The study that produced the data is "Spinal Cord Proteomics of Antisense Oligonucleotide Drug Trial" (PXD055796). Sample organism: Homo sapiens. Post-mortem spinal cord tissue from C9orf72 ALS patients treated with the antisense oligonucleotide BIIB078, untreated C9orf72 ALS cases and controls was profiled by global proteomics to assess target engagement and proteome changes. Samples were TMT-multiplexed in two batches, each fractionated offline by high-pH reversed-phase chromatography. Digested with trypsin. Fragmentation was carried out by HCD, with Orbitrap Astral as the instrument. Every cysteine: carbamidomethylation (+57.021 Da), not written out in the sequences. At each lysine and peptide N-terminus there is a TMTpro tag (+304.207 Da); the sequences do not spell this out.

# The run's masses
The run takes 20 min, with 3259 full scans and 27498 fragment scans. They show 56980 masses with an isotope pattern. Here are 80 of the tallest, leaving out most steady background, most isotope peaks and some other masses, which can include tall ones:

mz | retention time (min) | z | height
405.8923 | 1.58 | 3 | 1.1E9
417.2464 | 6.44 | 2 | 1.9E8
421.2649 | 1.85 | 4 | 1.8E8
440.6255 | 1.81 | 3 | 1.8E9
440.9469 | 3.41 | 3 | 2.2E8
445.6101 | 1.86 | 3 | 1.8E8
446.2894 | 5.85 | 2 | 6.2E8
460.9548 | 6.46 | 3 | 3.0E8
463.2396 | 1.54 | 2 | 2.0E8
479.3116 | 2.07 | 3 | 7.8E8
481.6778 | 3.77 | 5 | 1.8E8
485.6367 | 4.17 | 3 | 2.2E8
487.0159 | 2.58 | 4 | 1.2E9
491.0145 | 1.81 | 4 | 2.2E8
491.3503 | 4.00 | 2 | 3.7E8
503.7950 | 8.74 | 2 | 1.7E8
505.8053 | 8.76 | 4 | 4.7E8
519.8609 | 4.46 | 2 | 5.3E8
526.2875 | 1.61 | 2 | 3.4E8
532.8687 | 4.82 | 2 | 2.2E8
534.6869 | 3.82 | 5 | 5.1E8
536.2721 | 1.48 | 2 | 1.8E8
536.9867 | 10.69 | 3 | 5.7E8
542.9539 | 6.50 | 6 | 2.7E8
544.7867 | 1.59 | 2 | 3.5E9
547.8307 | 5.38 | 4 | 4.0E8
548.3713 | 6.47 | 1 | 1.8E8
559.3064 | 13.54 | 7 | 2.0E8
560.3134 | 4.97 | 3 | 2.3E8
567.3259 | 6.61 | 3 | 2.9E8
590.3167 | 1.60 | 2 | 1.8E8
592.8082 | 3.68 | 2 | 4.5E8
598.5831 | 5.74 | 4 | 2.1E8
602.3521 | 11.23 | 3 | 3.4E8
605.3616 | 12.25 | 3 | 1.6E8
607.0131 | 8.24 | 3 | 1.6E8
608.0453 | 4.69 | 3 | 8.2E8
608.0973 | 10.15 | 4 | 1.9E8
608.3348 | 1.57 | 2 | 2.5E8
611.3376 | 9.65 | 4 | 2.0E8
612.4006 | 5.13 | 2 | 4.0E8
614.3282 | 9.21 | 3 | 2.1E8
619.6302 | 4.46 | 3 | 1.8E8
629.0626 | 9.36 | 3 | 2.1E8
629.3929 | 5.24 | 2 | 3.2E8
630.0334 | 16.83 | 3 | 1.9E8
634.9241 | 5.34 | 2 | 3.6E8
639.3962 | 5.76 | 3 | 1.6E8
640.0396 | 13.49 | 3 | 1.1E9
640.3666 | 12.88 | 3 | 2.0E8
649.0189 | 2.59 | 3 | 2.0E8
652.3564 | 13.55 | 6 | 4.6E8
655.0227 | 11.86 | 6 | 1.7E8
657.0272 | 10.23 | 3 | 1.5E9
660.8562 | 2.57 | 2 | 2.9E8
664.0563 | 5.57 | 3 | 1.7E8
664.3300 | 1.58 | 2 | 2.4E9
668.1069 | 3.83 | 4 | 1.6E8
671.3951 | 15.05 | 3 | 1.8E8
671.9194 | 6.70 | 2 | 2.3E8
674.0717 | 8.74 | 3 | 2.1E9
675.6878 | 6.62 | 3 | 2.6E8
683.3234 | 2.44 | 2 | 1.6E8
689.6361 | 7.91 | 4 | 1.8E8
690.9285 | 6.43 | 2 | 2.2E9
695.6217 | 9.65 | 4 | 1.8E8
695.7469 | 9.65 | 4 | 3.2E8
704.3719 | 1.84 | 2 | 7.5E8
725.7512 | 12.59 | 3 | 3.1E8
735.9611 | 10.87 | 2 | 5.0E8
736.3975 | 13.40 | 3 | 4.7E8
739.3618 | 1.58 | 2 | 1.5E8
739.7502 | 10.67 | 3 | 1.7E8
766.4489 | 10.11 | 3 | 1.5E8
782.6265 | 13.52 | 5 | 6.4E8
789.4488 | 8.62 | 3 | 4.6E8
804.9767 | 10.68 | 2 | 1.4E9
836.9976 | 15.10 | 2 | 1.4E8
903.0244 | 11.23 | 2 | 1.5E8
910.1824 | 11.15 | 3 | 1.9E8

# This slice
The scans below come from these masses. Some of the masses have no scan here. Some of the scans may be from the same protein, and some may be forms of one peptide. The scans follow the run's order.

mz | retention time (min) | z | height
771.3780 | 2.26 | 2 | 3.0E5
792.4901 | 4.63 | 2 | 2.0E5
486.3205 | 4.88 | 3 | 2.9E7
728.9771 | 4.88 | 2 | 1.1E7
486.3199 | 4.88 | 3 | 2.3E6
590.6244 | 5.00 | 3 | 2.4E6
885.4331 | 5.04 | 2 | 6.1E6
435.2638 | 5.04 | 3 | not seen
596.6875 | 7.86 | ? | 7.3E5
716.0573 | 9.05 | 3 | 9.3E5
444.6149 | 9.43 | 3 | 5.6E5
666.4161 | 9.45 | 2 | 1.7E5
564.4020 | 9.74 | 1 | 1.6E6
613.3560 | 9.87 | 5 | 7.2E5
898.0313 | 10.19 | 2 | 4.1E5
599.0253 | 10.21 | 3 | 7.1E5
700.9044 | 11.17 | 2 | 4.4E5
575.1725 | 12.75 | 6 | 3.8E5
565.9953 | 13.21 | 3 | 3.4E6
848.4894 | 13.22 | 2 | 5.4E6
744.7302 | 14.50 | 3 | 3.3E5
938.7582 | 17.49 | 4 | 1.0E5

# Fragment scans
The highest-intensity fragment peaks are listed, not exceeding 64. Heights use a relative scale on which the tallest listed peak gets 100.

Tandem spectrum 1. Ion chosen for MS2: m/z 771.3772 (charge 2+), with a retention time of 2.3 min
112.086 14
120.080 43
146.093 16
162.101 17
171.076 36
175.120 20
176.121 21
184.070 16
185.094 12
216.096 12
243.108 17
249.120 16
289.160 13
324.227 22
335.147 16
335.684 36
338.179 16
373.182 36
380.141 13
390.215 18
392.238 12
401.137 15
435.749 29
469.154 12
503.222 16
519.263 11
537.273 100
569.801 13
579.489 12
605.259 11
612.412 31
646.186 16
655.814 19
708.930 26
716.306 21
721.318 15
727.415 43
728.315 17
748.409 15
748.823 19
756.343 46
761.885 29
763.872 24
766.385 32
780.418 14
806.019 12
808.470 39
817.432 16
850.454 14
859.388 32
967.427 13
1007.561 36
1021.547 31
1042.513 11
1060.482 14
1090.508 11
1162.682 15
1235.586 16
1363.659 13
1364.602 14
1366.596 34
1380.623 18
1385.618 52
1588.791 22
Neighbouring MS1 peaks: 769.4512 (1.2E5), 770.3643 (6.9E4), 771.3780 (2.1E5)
Sequence: DEVNQDFTNR
Match confidence: toss-up, 40%
Close rivals: none in contention
Peak assignments: {"immonium R-NH3": 112.09, "immonium F": 120.08, "y1": 175.12, "y2": 289.16, "y3-NH3": 373.18, "y3": 390.22, "y4-H2O": 519.26, "y4": 537.27, "b8-H2O": 1235.59}

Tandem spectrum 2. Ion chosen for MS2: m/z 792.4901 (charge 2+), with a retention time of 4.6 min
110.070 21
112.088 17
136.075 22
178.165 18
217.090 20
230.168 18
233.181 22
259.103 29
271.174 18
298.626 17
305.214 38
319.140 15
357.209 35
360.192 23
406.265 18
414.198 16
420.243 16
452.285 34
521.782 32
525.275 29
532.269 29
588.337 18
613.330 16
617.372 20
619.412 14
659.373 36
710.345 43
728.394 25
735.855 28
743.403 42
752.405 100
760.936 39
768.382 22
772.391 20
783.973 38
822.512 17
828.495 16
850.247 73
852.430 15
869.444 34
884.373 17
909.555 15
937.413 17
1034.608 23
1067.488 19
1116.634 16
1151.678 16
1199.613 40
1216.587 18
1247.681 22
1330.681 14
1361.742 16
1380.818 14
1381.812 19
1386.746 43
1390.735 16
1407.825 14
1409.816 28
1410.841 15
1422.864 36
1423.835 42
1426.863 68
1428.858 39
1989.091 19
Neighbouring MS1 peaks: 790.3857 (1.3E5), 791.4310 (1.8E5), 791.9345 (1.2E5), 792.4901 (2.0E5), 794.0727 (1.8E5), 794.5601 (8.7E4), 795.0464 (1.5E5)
Sequence: FITRPDVK
Match confidence: very likely, 85%
Close rivals: none in contention
Peak assignments: {"immonium R-NH3": 112.09, "intact tag": 305.21, "b1": 452.29, "parent-NH3++": 783.97, "b4": 822.51, "b6": 1034.61, "b7-NH3": 1116.63}

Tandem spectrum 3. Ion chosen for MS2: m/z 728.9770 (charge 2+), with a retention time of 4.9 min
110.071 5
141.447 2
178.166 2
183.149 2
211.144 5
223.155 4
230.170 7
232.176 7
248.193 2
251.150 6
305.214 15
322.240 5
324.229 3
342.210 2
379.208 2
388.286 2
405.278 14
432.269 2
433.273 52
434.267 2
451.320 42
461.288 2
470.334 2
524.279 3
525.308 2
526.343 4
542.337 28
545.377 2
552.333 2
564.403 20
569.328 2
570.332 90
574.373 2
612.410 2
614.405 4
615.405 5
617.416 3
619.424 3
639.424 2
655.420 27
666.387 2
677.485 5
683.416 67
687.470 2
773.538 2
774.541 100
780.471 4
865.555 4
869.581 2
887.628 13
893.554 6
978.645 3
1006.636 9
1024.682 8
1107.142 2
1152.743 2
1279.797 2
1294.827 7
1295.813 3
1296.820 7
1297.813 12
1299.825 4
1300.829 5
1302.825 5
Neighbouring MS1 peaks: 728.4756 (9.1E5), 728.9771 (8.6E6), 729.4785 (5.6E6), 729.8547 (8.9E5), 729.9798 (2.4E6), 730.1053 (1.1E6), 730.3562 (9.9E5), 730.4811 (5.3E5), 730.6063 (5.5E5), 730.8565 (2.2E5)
Sequence: QHLPLIK
Match confidence: near certain, 99%
Close rivals: none in contention
Peak assignments: {"immonium H": 110.07, "internal LP-CO": 183.15, "internal LP": 211.14, "internal HL-CO": 223.16, "internal HL": 251.15, "intact tag": 305.21, "internal LPL": 324.23, "a1": 405.28, "b1": 433.27, "y1": 451.32, "internal HLPL": 461.29, "a2": 542.34, "y2": 564.40, "b2": 570.33, "a3": 655.42, "b3-NH3": 666.39, "y3": 677.49, "b3": 683.42, "y4": 774.54, "b4": 780.47, "a5": 865.56, "y5": 887.63, "b5": 893.55, "a6": 978.65, "b6": 1006.64, "y6": 1024.68}

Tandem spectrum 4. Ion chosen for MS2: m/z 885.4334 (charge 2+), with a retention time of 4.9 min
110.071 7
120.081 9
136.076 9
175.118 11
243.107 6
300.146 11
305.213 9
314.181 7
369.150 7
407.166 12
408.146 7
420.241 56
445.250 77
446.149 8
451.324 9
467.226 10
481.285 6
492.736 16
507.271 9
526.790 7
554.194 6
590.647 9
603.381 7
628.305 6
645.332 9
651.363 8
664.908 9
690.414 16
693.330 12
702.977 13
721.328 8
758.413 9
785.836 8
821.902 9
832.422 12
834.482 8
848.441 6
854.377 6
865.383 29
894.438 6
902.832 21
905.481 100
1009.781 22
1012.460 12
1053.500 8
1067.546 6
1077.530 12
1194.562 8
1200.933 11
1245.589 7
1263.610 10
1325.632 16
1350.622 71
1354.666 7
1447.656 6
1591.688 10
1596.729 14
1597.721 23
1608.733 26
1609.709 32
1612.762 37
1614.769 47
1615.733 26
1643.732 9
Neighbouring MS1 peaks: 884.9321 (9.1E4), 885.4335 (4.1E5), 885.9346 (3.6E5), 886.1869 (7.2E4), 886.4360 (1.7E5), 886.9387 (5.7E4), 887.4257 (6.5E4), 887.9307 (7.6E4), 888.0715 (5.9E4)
Sequence: DSGEGDFLAEGGGVR
Match confidence: near certain, 99%
Close rivals: none in contention
Peak assignments: {"immonium F": 120.08, "y1": 175.12, "intact tag": 305.21, "y3-NH3": 314.18, "b1": 420.24, "y5": 445.25, "b2": 507.27, "y7-NH3": 628.31, "y7": 645.33, "b4": 693.33, "y8": 758.41, "b6": 865.38, "y9": 905.48, "b7": 1012.46, "y11": 1077.53, "y13-H2O": 1245.59, "y14": 1350.62}

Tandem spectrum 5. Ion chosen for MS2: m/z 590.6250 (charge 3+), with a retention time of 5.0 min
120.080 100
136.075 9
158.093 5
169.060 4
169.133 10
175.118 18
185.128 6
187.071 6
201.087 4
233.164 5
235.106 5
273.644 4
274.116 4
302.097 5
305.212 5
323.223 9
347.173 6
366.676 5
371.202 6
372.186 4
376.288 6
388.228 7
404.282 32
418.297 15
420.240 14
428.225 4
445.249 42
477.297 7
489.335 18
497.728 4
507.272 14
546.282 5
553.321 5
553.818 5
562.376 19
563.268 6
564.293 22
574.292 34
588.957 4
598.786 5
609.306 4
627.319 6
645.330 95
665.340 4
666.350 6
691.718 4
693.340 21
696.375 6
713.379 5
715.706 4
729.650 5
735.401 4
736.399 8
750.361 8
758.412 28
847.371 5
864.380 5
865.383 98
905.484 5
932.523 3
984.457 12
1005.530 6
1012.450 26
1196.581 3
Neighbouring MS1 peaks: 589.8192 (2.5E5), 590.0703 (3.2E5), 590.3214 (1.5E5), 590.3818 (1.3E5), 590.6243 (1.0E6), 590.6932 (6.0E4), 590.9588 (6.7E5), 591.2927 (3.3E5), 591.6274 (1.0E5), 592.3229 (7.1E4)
The same neutral mass as scan 4, at another charge and at about the same time. Recurring here: scan 4's b4, b6, b7, y1, y5, y7, y8 and y9.
Sequence: DSGEGDFLAEGGGVR
Match confidence: near certain, 99%
Close rivals: none in contention
Peak assignments: {"immonium F": 120.08, "y1-NH3": 158.09, "internal GE-H2O": 169.06, "y1": 175.12, "internal LA": 185.13, "internal GE": 187.07, "internal AE": 201.09, "internal EGD": 302.10, "intact tag": 305.21, "y4-NH3": 371.20, "y4": 388.23, "b1": 420.24, "y5-NH3": 428.23, "y5": 445.25, "b2": 507.27, "b3-H2O": 546.28, "b3": 564.29, "y6": 574.29, "y7-H2O": 627.32, "y7": 645.33, "a4": 665.34, "b4": 693.34, "b5": 750.36, "y8": 758.41, "b6-H2O": 847.37, "b6": 865.38, "y9": 905.48, "a7": 984.46, "b7": 1012.45, "b9": 1196.58}

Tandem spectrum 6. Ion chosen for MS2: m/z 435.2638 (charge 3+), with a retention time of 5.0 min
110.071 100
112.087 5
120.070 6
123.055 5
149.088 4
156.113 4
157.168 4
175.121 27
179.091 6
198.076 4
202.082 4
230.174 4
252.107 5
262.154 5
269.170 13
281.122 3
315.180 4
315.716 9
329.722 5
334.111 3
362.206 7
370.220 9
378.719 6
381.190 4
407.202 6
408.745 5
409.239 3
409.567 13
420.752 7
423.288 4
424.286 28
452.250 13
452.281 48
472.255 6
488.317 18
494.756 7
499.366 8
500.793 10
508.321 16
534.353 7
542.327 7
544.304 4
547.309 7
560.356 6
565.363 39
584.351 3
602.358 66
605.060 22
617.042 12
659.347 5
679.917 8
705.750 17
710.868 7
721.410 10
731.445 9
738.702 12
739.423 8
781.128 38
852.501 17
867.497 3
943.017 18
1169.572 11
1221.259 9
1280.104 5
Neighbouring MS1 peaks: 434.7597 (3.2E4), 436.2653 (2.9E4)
Sequence: FLHNSILR
Match confidence: near certain, 99%
Close rivals: none in contention
Peak assignments: {"immonium H": 110.07, "immonium R-NH3": 112.09, "y1": 175.12, "internal NS": 202.08, "internal HN": 252.11, "y6++": 370.22, "b4++": 408.75, "a1": 424.29, "b5++": 452.25, "b1": 452.28, "y4": 488.32, "b2": 565.36, "y5-H2O": 584.35, "y5": 602.36, "y6-H2O": 721.41, "y6": 739.42, "y7": 852.50}

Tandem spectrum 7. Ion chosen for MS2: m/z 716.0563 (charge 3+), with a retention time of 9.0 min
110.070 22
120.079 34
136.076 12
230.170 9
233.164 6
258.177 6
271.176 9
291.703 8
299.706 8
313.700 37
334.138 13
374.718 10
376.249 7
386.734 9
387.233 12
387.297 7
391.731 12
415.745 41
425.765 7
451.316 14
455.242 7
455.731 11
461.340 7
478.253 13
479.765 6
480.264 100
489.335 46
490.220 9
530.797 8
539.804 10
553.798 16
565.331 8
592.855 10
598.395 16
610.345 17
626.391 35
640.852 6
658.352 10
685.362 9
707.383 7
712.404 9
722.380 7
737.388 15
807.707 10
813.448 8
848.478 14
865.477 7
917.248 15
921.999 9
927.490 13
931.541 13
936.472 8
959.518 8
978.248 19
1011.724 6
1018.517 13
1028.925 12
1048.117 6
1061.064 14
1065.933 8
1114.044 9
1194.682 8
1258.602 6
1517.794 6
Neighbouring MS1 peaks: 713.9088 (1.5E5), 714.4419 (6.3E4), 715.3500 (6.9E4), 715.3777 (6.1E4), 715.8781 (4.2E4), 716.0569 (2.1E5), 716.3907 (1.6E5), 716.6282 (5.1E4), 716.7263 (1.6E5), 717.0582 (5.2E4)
Sequence: ALHFGEFLNTTCK
Match confidence: near certain, 99%
Close rivals: none in contention
Peak assignments: {"immonium H": 110.07, "immonium F": 120.08, "b3++": 313.70, "internal FGE": 334.14, "b1": 376.25, "b4++": 387.23, "b5++": 415.75, "y1": 451.32, "y5-H2O++": 455.24, "y5-NH3++": 455.73, "a2": 461.34, "b6++": 480.26, "b2": 489.34, "b7++": 553.80, "a3": 598.40, "b8++": 610.35, "b3": 626.39, "b9-H2O++": 658.35, "y3": 712.40, "y4": 813.45, "y5": 927.49, "b6": 959.52, "b11-H2O": 1517.79}

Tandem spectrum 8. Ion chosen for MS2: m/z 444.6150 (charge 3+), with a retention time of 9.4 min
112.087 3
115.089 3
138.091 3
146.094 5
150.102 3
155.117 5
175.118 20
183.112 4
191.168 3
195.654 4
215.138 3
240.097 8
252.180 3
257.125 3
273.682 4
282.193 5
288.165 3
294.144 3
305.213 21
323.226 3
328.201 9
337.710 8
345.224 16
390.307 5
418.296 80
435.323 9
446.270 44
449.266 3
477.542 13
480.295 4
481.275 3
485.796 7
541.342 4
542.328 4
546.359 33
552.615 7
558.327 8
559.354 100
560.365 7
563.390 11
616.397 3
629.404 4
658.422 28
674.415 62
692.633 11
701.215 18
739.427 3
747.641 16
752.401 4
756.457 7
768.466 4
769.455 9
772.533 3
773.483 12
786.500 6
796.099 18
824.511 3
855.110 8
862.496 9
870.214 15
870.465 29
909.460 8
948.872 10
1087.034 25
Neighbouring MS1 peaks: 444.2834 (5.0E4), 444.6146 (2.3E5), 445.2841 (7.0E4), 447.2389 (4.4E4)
Sequence: LQQVLTGLR
Match confidence: near certain, 99%
Close rivals: none in contention
Peak assignments: {"immonium R-NH3": 112.09, "y1": 175.12, "internal LT": 215.14, "internal QQ": 257.13, "intact tag": 305.21, "y3-NH3": 328.20, "y3": 345.22, "a1": 390.31, "b1": 418.30, "y4": 446.27, "y8-NH3++": 449.27, "y5-H2O": 541.34, "y5-NH3": 542.33, "b2": 546.36, "y5": 559.35, "y6": 658.42, "b3": 674.42, "b4-NH3": 756.46, "y7-H2O": 768.47, "y7-NH3": 769.46, "b4": 773.48}

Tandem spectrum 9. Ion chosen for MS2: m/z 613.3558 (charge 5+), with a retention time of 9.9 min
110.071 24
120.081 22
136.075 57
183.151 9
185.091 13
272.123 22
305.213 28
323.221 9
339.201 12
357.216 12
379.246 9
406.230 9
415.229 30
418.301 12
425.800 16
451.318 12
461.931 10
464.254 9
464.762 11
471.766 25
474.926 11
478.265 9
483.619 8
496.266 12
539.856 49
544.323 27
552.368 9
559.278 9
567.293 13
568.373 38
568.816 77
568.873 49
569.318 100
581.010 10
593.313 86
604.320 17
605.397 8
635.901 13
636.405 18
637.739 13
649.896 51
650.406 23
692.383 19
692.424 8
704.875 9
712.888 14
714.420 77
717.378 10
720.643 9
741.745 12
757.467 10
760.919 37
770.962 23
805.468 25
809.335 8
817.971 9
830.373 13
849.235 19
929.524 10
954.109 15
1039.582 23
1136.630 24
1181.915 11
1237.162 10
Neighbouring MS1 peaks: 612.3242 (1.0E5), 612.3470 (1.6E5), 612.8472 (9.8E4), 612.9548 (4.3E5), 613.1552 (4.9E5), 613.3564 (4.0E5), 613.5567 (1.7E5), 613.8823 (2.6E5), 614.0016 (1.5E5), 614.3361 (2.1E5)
Sequence: IKLDGYELPSSLPPHLVPPSHR selected as M+2
Match confidence: near certain, 99%
Close rivals: none in contention
Peak assignments: {"immonium H": 110.07, "immonium Y": 136.08, "internal PS": 185.09, "internal PSS": 272.12, "intact tag": 305.21, "b1": 418.30, "b2++": 425.80, "y8++": 471.77, "y4": 496.27, "b4++": 539.86, "internal PPHLV": 544.32, "b5++": 568.37, "y10++": 568.82, "b5++ iso1": 568.87, "y10++ iso1": 569.32, "y5": 593.31, "b6++": 649.90, "y6": 692.38, "b7++": 714.42, "y14++": 760.92, "b8++": 770.96, "y7": 805.47, "y9": 1039.58, "y10": 1136.63}

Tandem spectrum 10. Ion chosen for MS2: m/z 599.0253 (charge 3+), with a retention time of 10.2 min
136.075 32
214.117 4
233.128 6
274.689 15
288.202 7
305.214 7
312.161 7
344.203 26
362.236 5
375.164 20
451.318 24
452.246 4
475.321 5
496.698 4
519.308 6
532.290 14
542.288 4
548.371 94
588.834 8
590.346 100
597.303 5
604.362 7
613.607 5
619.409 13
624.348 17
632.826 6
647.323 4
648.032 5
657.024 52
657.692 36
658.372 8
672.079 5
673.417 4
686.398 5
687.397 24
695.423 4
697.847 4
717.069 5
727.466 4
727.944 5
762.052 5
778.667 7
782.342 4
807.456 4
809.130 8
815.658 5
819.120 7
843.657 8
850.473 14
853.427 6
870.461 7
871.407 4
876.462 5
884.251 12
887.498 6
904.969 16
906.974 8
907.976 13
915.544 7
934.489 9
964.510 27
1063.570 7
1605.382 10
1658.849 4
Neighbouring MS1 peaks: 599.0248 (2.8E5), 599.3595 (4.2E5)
Sequence: GLDPYNVLAPK
Match confidence: near certain, 99%
Close rivals: none in contention
Peak assignments: {"immonium Y": 136.08, "internal NV": 214.12, "y2++": 274.69, "intact tag": 305.21, "b1": 362.24, "internal PYN": 375.16, "y1": 451.32, "b2": 475.32, "y2": 548.37, "b3": 590.35, "y3": 619.41, "b4": 687.40, "b5": 850.47, "b6": 964.51, "b7": 1063.57}

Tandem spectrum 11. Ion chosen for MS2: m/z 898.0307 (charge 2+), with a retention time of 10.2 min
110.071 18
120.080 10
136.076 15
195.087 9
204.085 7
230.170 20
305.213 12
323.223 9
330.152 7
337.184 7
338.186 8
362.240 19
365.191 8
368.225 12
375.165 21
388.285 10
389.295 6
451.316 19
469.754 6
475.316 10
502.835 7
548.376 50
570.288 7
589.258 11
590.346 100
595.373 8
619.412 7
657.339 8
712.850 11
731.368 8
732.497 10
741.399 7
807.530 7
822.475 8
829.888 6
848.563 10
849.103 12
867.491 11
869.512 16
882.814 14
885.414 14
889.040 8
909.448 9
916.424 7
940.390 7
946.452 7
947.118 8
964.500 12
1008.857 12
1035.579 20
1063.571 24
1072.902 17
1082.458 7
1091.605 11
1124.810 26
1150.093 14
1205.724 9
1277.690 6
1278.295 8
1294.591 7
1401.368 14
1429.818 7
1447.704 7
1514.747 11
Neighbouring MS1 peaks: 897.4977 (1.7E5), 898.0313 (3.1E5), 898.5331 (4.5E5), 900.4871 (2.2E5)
The same neutral mass as scan 10, at another charge and at about the same time. Shared peaks include scan 10's b1, b2, b3, b6, b7, y1, y2 and y3.
Sequence: GLDPYNVLAPK
Match confidence: near certain, 99%
Close rivals: none in contention
Peak assignments: {"immonium Y": 136.08, "intact tag": 305.21, "b1": 362.24, "internal PYN": 375.17, "y1": 451.32, "b2": 475.32, "y2": 548.38, "b3": 590.35, "y3": 619.41, "y4": 732.50, "parent-H2O++": 889.04, "b6": 964.50, "a7": 1035.58, "b7": 1063.57, "y8": 1205.72}

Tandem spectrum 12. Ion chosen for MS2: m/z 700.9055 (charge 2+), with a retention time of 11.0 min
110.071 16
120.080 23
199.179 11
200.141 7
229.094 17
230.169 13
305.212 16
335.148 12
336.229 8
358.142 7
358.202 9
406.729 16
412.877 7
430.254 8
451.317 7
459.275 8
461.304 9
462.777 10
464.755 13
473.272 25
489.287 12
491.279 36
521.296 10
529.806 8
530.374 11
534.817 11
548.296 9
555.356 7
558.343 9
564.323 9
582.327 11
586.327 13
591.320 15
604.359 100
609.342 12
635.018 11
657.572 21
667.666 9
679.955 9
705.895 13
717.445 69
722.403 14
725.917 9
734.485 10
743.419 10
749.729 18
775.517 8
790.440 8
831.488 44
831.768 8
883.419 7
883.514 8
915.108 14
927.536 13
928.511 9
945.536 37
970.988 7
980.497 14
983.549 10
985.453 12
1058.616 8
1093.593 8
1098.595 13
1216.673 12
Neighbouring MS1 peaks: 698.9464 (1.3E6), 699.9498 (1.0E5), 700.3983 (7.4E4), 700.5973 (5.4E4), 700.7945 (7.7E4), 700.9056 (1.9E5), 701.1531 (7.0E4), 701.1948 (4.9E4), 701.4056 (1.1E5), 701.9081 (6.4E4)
Sequence: unknown

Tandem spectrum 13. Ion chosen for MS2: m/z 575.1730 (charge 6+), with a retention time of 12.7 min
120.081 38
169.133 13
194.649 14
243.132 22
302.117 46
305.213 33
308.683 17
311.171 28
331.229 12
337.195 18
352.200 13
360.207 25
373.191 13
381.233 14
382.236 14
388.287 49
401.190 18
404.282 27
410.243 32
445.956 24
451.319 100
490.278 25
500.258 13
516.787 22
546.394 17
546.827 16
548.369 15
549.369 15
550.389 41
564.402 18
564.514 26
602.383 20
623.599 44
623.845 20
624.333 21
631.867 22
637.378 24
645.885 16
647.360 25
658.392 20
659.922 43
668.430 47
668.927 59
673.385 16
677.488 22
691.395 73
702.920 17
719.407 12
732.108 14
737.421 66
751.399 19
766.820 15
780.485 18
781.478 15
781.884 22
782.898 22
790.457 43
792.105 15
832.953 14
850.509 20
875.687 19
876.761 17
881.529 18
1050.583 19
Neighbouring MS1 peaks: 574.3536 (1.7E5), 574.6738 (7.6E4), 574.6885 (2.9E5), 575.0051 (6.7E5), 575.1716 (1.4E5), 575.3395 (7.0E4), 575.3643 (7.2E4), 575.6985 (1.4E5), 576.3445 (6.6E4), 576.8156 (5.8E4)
Sequence: VETGVLKP[Oxidation]GMVVTFAPVNVTTEVK selected as M+2
Match confidence: toss-up, 55%
Close rivals: VETGVLKPGM[Oxidation]VVTFAPVNVTTEVK selected as M+2, long shot, 35%
The site of the modification is ambiguous.
Peak assignments for the first candidate: {"immonium F": 120.08, "internal P[Oxidation]GM": 302.12, "intact tag": 305.21, "internal PVN": 311.17, "b1": 404.28, "internal PVNV": 410.24, "y1": 451.32, "internal P[Oxidation]GMVV": 500.26, "y2": 550.39, "y9++": 645.89, "b7-NH3++": 659.92, "b7++": 668.43, "b7++ iso1": 668.93, "b4-H2O": 673.39, "b4": 691.40, "y4": 780.49, "b5": 790.46, "y5": 881.53}

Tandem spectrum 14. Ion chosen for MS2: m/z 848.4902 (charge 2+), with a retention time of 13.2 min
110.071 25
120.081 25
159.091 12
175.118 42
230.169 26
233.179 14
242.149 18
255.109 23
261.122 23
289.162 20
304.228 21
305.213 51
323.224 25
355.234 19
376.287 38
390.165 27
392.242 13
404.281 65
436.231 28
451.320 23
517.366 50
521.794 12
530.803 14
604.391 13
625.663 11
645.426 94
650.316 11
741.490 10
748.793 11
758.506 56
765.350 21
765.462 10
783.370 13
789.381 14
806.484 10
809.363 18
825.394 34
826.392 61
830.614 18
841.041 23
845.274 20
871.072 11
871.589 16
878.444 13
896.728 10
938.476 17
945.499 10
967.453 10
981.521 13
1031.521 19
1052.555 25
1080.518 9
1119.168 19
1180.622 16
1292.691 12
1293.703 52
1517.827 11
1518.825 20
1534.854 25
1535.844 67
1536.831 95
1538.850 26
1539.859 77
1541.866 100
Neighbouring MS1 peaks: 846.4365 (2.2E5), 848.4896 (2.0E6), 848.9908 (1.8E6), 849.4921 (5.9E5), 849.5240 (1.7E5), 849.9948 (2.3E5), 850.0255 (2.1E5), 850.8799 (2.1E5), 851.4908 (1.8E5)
Sequence: VLQIIPYEFNR
Match confidence: near certain, 99%
Close rivals: none in contention
Peak assignments: {"immonium F": 120.08, "y1": 175.12, "y2": 289.16, "intact tag": 305.21, "internal LQI": 355.23, "a1": 376.29, "internal PYE": 390.17, "b1": 404.28, "y3": 436.23, "b2": 517.37, "b3": 645.43, "b4-NH3": 741.49, "b4": 758.51, "y6": 825.39, "b5": 871.59, "y7": 938.48, "y10": 1292.69}

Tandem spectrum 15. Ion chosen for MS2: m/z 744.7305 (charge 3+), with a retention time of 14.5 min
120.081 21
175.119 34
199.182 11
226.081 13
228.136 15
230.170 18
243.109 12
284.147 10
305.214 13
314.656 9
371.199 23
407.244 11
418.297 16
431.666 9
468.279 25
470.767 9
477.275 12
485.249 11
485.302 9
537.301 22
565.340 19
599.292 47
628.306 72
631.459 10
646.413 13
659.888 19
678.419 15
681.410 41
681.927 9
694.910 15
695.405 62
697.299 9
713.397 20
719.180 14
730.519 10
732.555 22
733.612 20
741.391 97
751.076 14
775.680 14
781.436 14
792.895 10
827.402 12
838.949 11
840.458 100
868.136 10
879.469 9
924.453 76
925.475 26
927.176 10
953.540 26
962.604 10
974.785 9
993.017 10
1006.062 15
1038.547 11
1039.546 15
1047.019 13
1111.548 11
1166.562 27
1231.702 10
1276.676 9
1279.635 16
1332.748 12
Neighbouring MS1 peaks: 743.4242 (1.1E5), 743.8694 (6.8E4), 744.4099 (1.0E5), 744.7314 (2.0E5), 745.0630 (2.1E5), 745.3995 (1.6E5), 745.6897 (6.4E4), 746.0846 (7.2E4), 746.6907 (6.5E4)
Sequence: YCLVILNQPLDNYFR
Match confidence: near certain, 99%
Close rivals: none in contention
Peak assignments: {"immonium F": 120.08, "y1": 175.12, "internal NQ": 243.11, "intact tag": 305.21, "b1": 468.28, "y3": 485.25, "y4": 599.29, "b2": 628.31, "a3": 713.40, "b3": 741.39, "y6": 827.40, "b4": 840.46, "y7": 924.45, "b5": 953.54, "y9": 1166.56, "y10": 1279.64}

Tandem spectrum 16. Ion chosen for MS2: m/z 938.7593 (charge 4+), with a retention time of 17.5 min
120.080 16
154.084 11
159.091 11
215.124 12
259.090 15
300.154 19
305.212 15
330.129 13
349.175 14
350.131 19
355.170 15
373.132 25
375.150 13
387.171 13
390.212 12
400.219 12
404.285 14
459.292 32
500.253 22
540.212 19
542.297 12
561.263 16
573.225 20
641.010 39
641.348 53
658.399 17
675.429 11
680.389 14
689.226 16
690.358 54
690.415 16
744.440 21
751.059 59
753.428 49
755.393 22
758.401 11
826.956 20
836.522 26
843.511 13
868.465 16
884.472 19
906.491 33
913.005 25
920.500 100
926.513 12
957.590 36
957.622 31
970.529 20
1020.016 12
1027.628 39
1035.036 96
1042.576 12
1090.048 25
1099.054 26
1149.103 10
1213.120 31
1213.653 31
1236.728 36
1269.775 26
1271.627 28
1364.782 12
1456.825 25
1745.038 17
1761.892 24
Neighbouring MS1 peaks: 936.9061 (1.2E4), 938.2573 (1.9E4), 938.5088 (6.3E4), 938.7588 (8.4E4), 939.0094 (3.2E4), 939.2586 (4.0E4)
Sequence: VIVVWVGTNNHEN[Deamidated]TAEEVAGGIEAIVQLINTR selected as M+1
Match confidence: long shot, 30%
Close rivals: VIVVWVGTN[Deamidated]NHENTAEEVAGGIEAIVQLINTR selected as M+1, long shot, 15%; VIVVWVGTNNHENTAEEVAGGIEAIVQLINTR selected as M+2, long shot, 10%; VIVVWVGTNN[Deamidated]HENTAEEVAGGIEAIVQLINTR selected as M+1, long shot, 10%
A deamidated peptide is hard to tell from a heavier isotope of the unmodified one.
Peak assignments for the first candidate: {"immonium W": 159.09, "internal AEE": 330.13, "y3": 390.21, "b1": 404.29, "y6": 744.44, "b11-H2O++": 753.43, "b12++": 826.96, "y7": 843.51, "b13++": 884.47, "y17++": 906.49, "b15++": 970.53, "y9": 1027.63, "b16++": 1035.04, "b18++": 1149.10, "b20++": 1213.12, "y11": 1269.78}

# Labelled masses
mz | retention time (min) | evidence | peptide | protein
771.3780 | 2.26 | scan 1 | DEVNQDFTNR (only a guess) | FGA, if the peptide is right
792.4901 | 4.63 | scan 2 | FITRPDVK | TBCD
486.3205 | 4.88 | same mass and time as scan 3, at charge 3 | QHLPLIK | FGA
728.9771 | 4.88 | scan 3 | QHLPLIK | FGA
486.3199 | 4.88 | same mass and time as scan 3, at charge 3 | QHLPLIK | FGA
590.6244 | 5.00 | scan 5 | DSGEGDFLAEGGGVR | FGA
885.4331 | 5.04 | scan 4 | DSGEGDFLAEGGGVR | FGA
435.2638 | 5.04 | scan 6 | FLHNSILR | GGT5
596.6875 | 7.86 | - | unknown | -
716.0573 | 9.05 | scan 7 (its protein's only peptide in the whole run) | ALHFGEFLNTTCK | MROH1 (rests on one peptide)
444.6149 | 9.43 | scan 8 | LQQVLTGLR | TBCD
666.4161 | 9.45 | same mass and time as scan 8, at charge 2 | LQQVLTGLR | TBCD
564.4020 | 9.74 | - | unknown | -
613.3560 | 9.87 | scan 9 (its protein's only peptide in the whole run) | IKLDGYELPSSLPPHLVPPSHR selected as M+2 | EHD4 (rests on one peptide)
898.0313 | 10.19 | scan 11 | GLDPYNVLAPK | COX5B
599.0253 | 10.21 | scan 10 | GLDPYNVLAPK | COX5B
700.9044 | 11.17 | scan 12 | unknown | -
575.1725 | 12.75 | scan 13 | VETGVLKP[Oxidation]GMVVTFAPVNVTTEVK selected as M+2 (site uncertain) | EEF1A1 (or a close relative)
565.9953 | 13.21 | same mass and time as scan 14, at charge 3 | VLQIIPYEFNR | PTPRA
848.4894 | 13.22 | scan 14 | VLQIIPYEFNR | PTPRA
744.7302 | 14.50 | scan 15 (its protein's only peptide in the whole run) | YCLVILNQPLDNYFR | TPK1 (rests on one peptide)
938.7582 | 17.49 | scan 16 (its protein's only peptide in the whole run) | VIVVWVGTNNHEN[Deamidated]TAEEVAGGIEAIVQLINTR selected as M+1 (only a guess) | PAFAH1B2, if the peptide is right (rests on one peptide)

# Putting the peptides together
- Scans 2 and 8: 2 peptides of Tubulin-specific chaperone D (TBCD, Q9BTW9). These scans cover residues 214-221 and 791-799 of its 1192 residues.
- Scans 3, 4 and 5: 2 peptides of Fibrinogen alpha chain (FGA, P02671). These scans cover residues 21-35 and 219-225 of its 866 residues. Scan 1 may belong here too.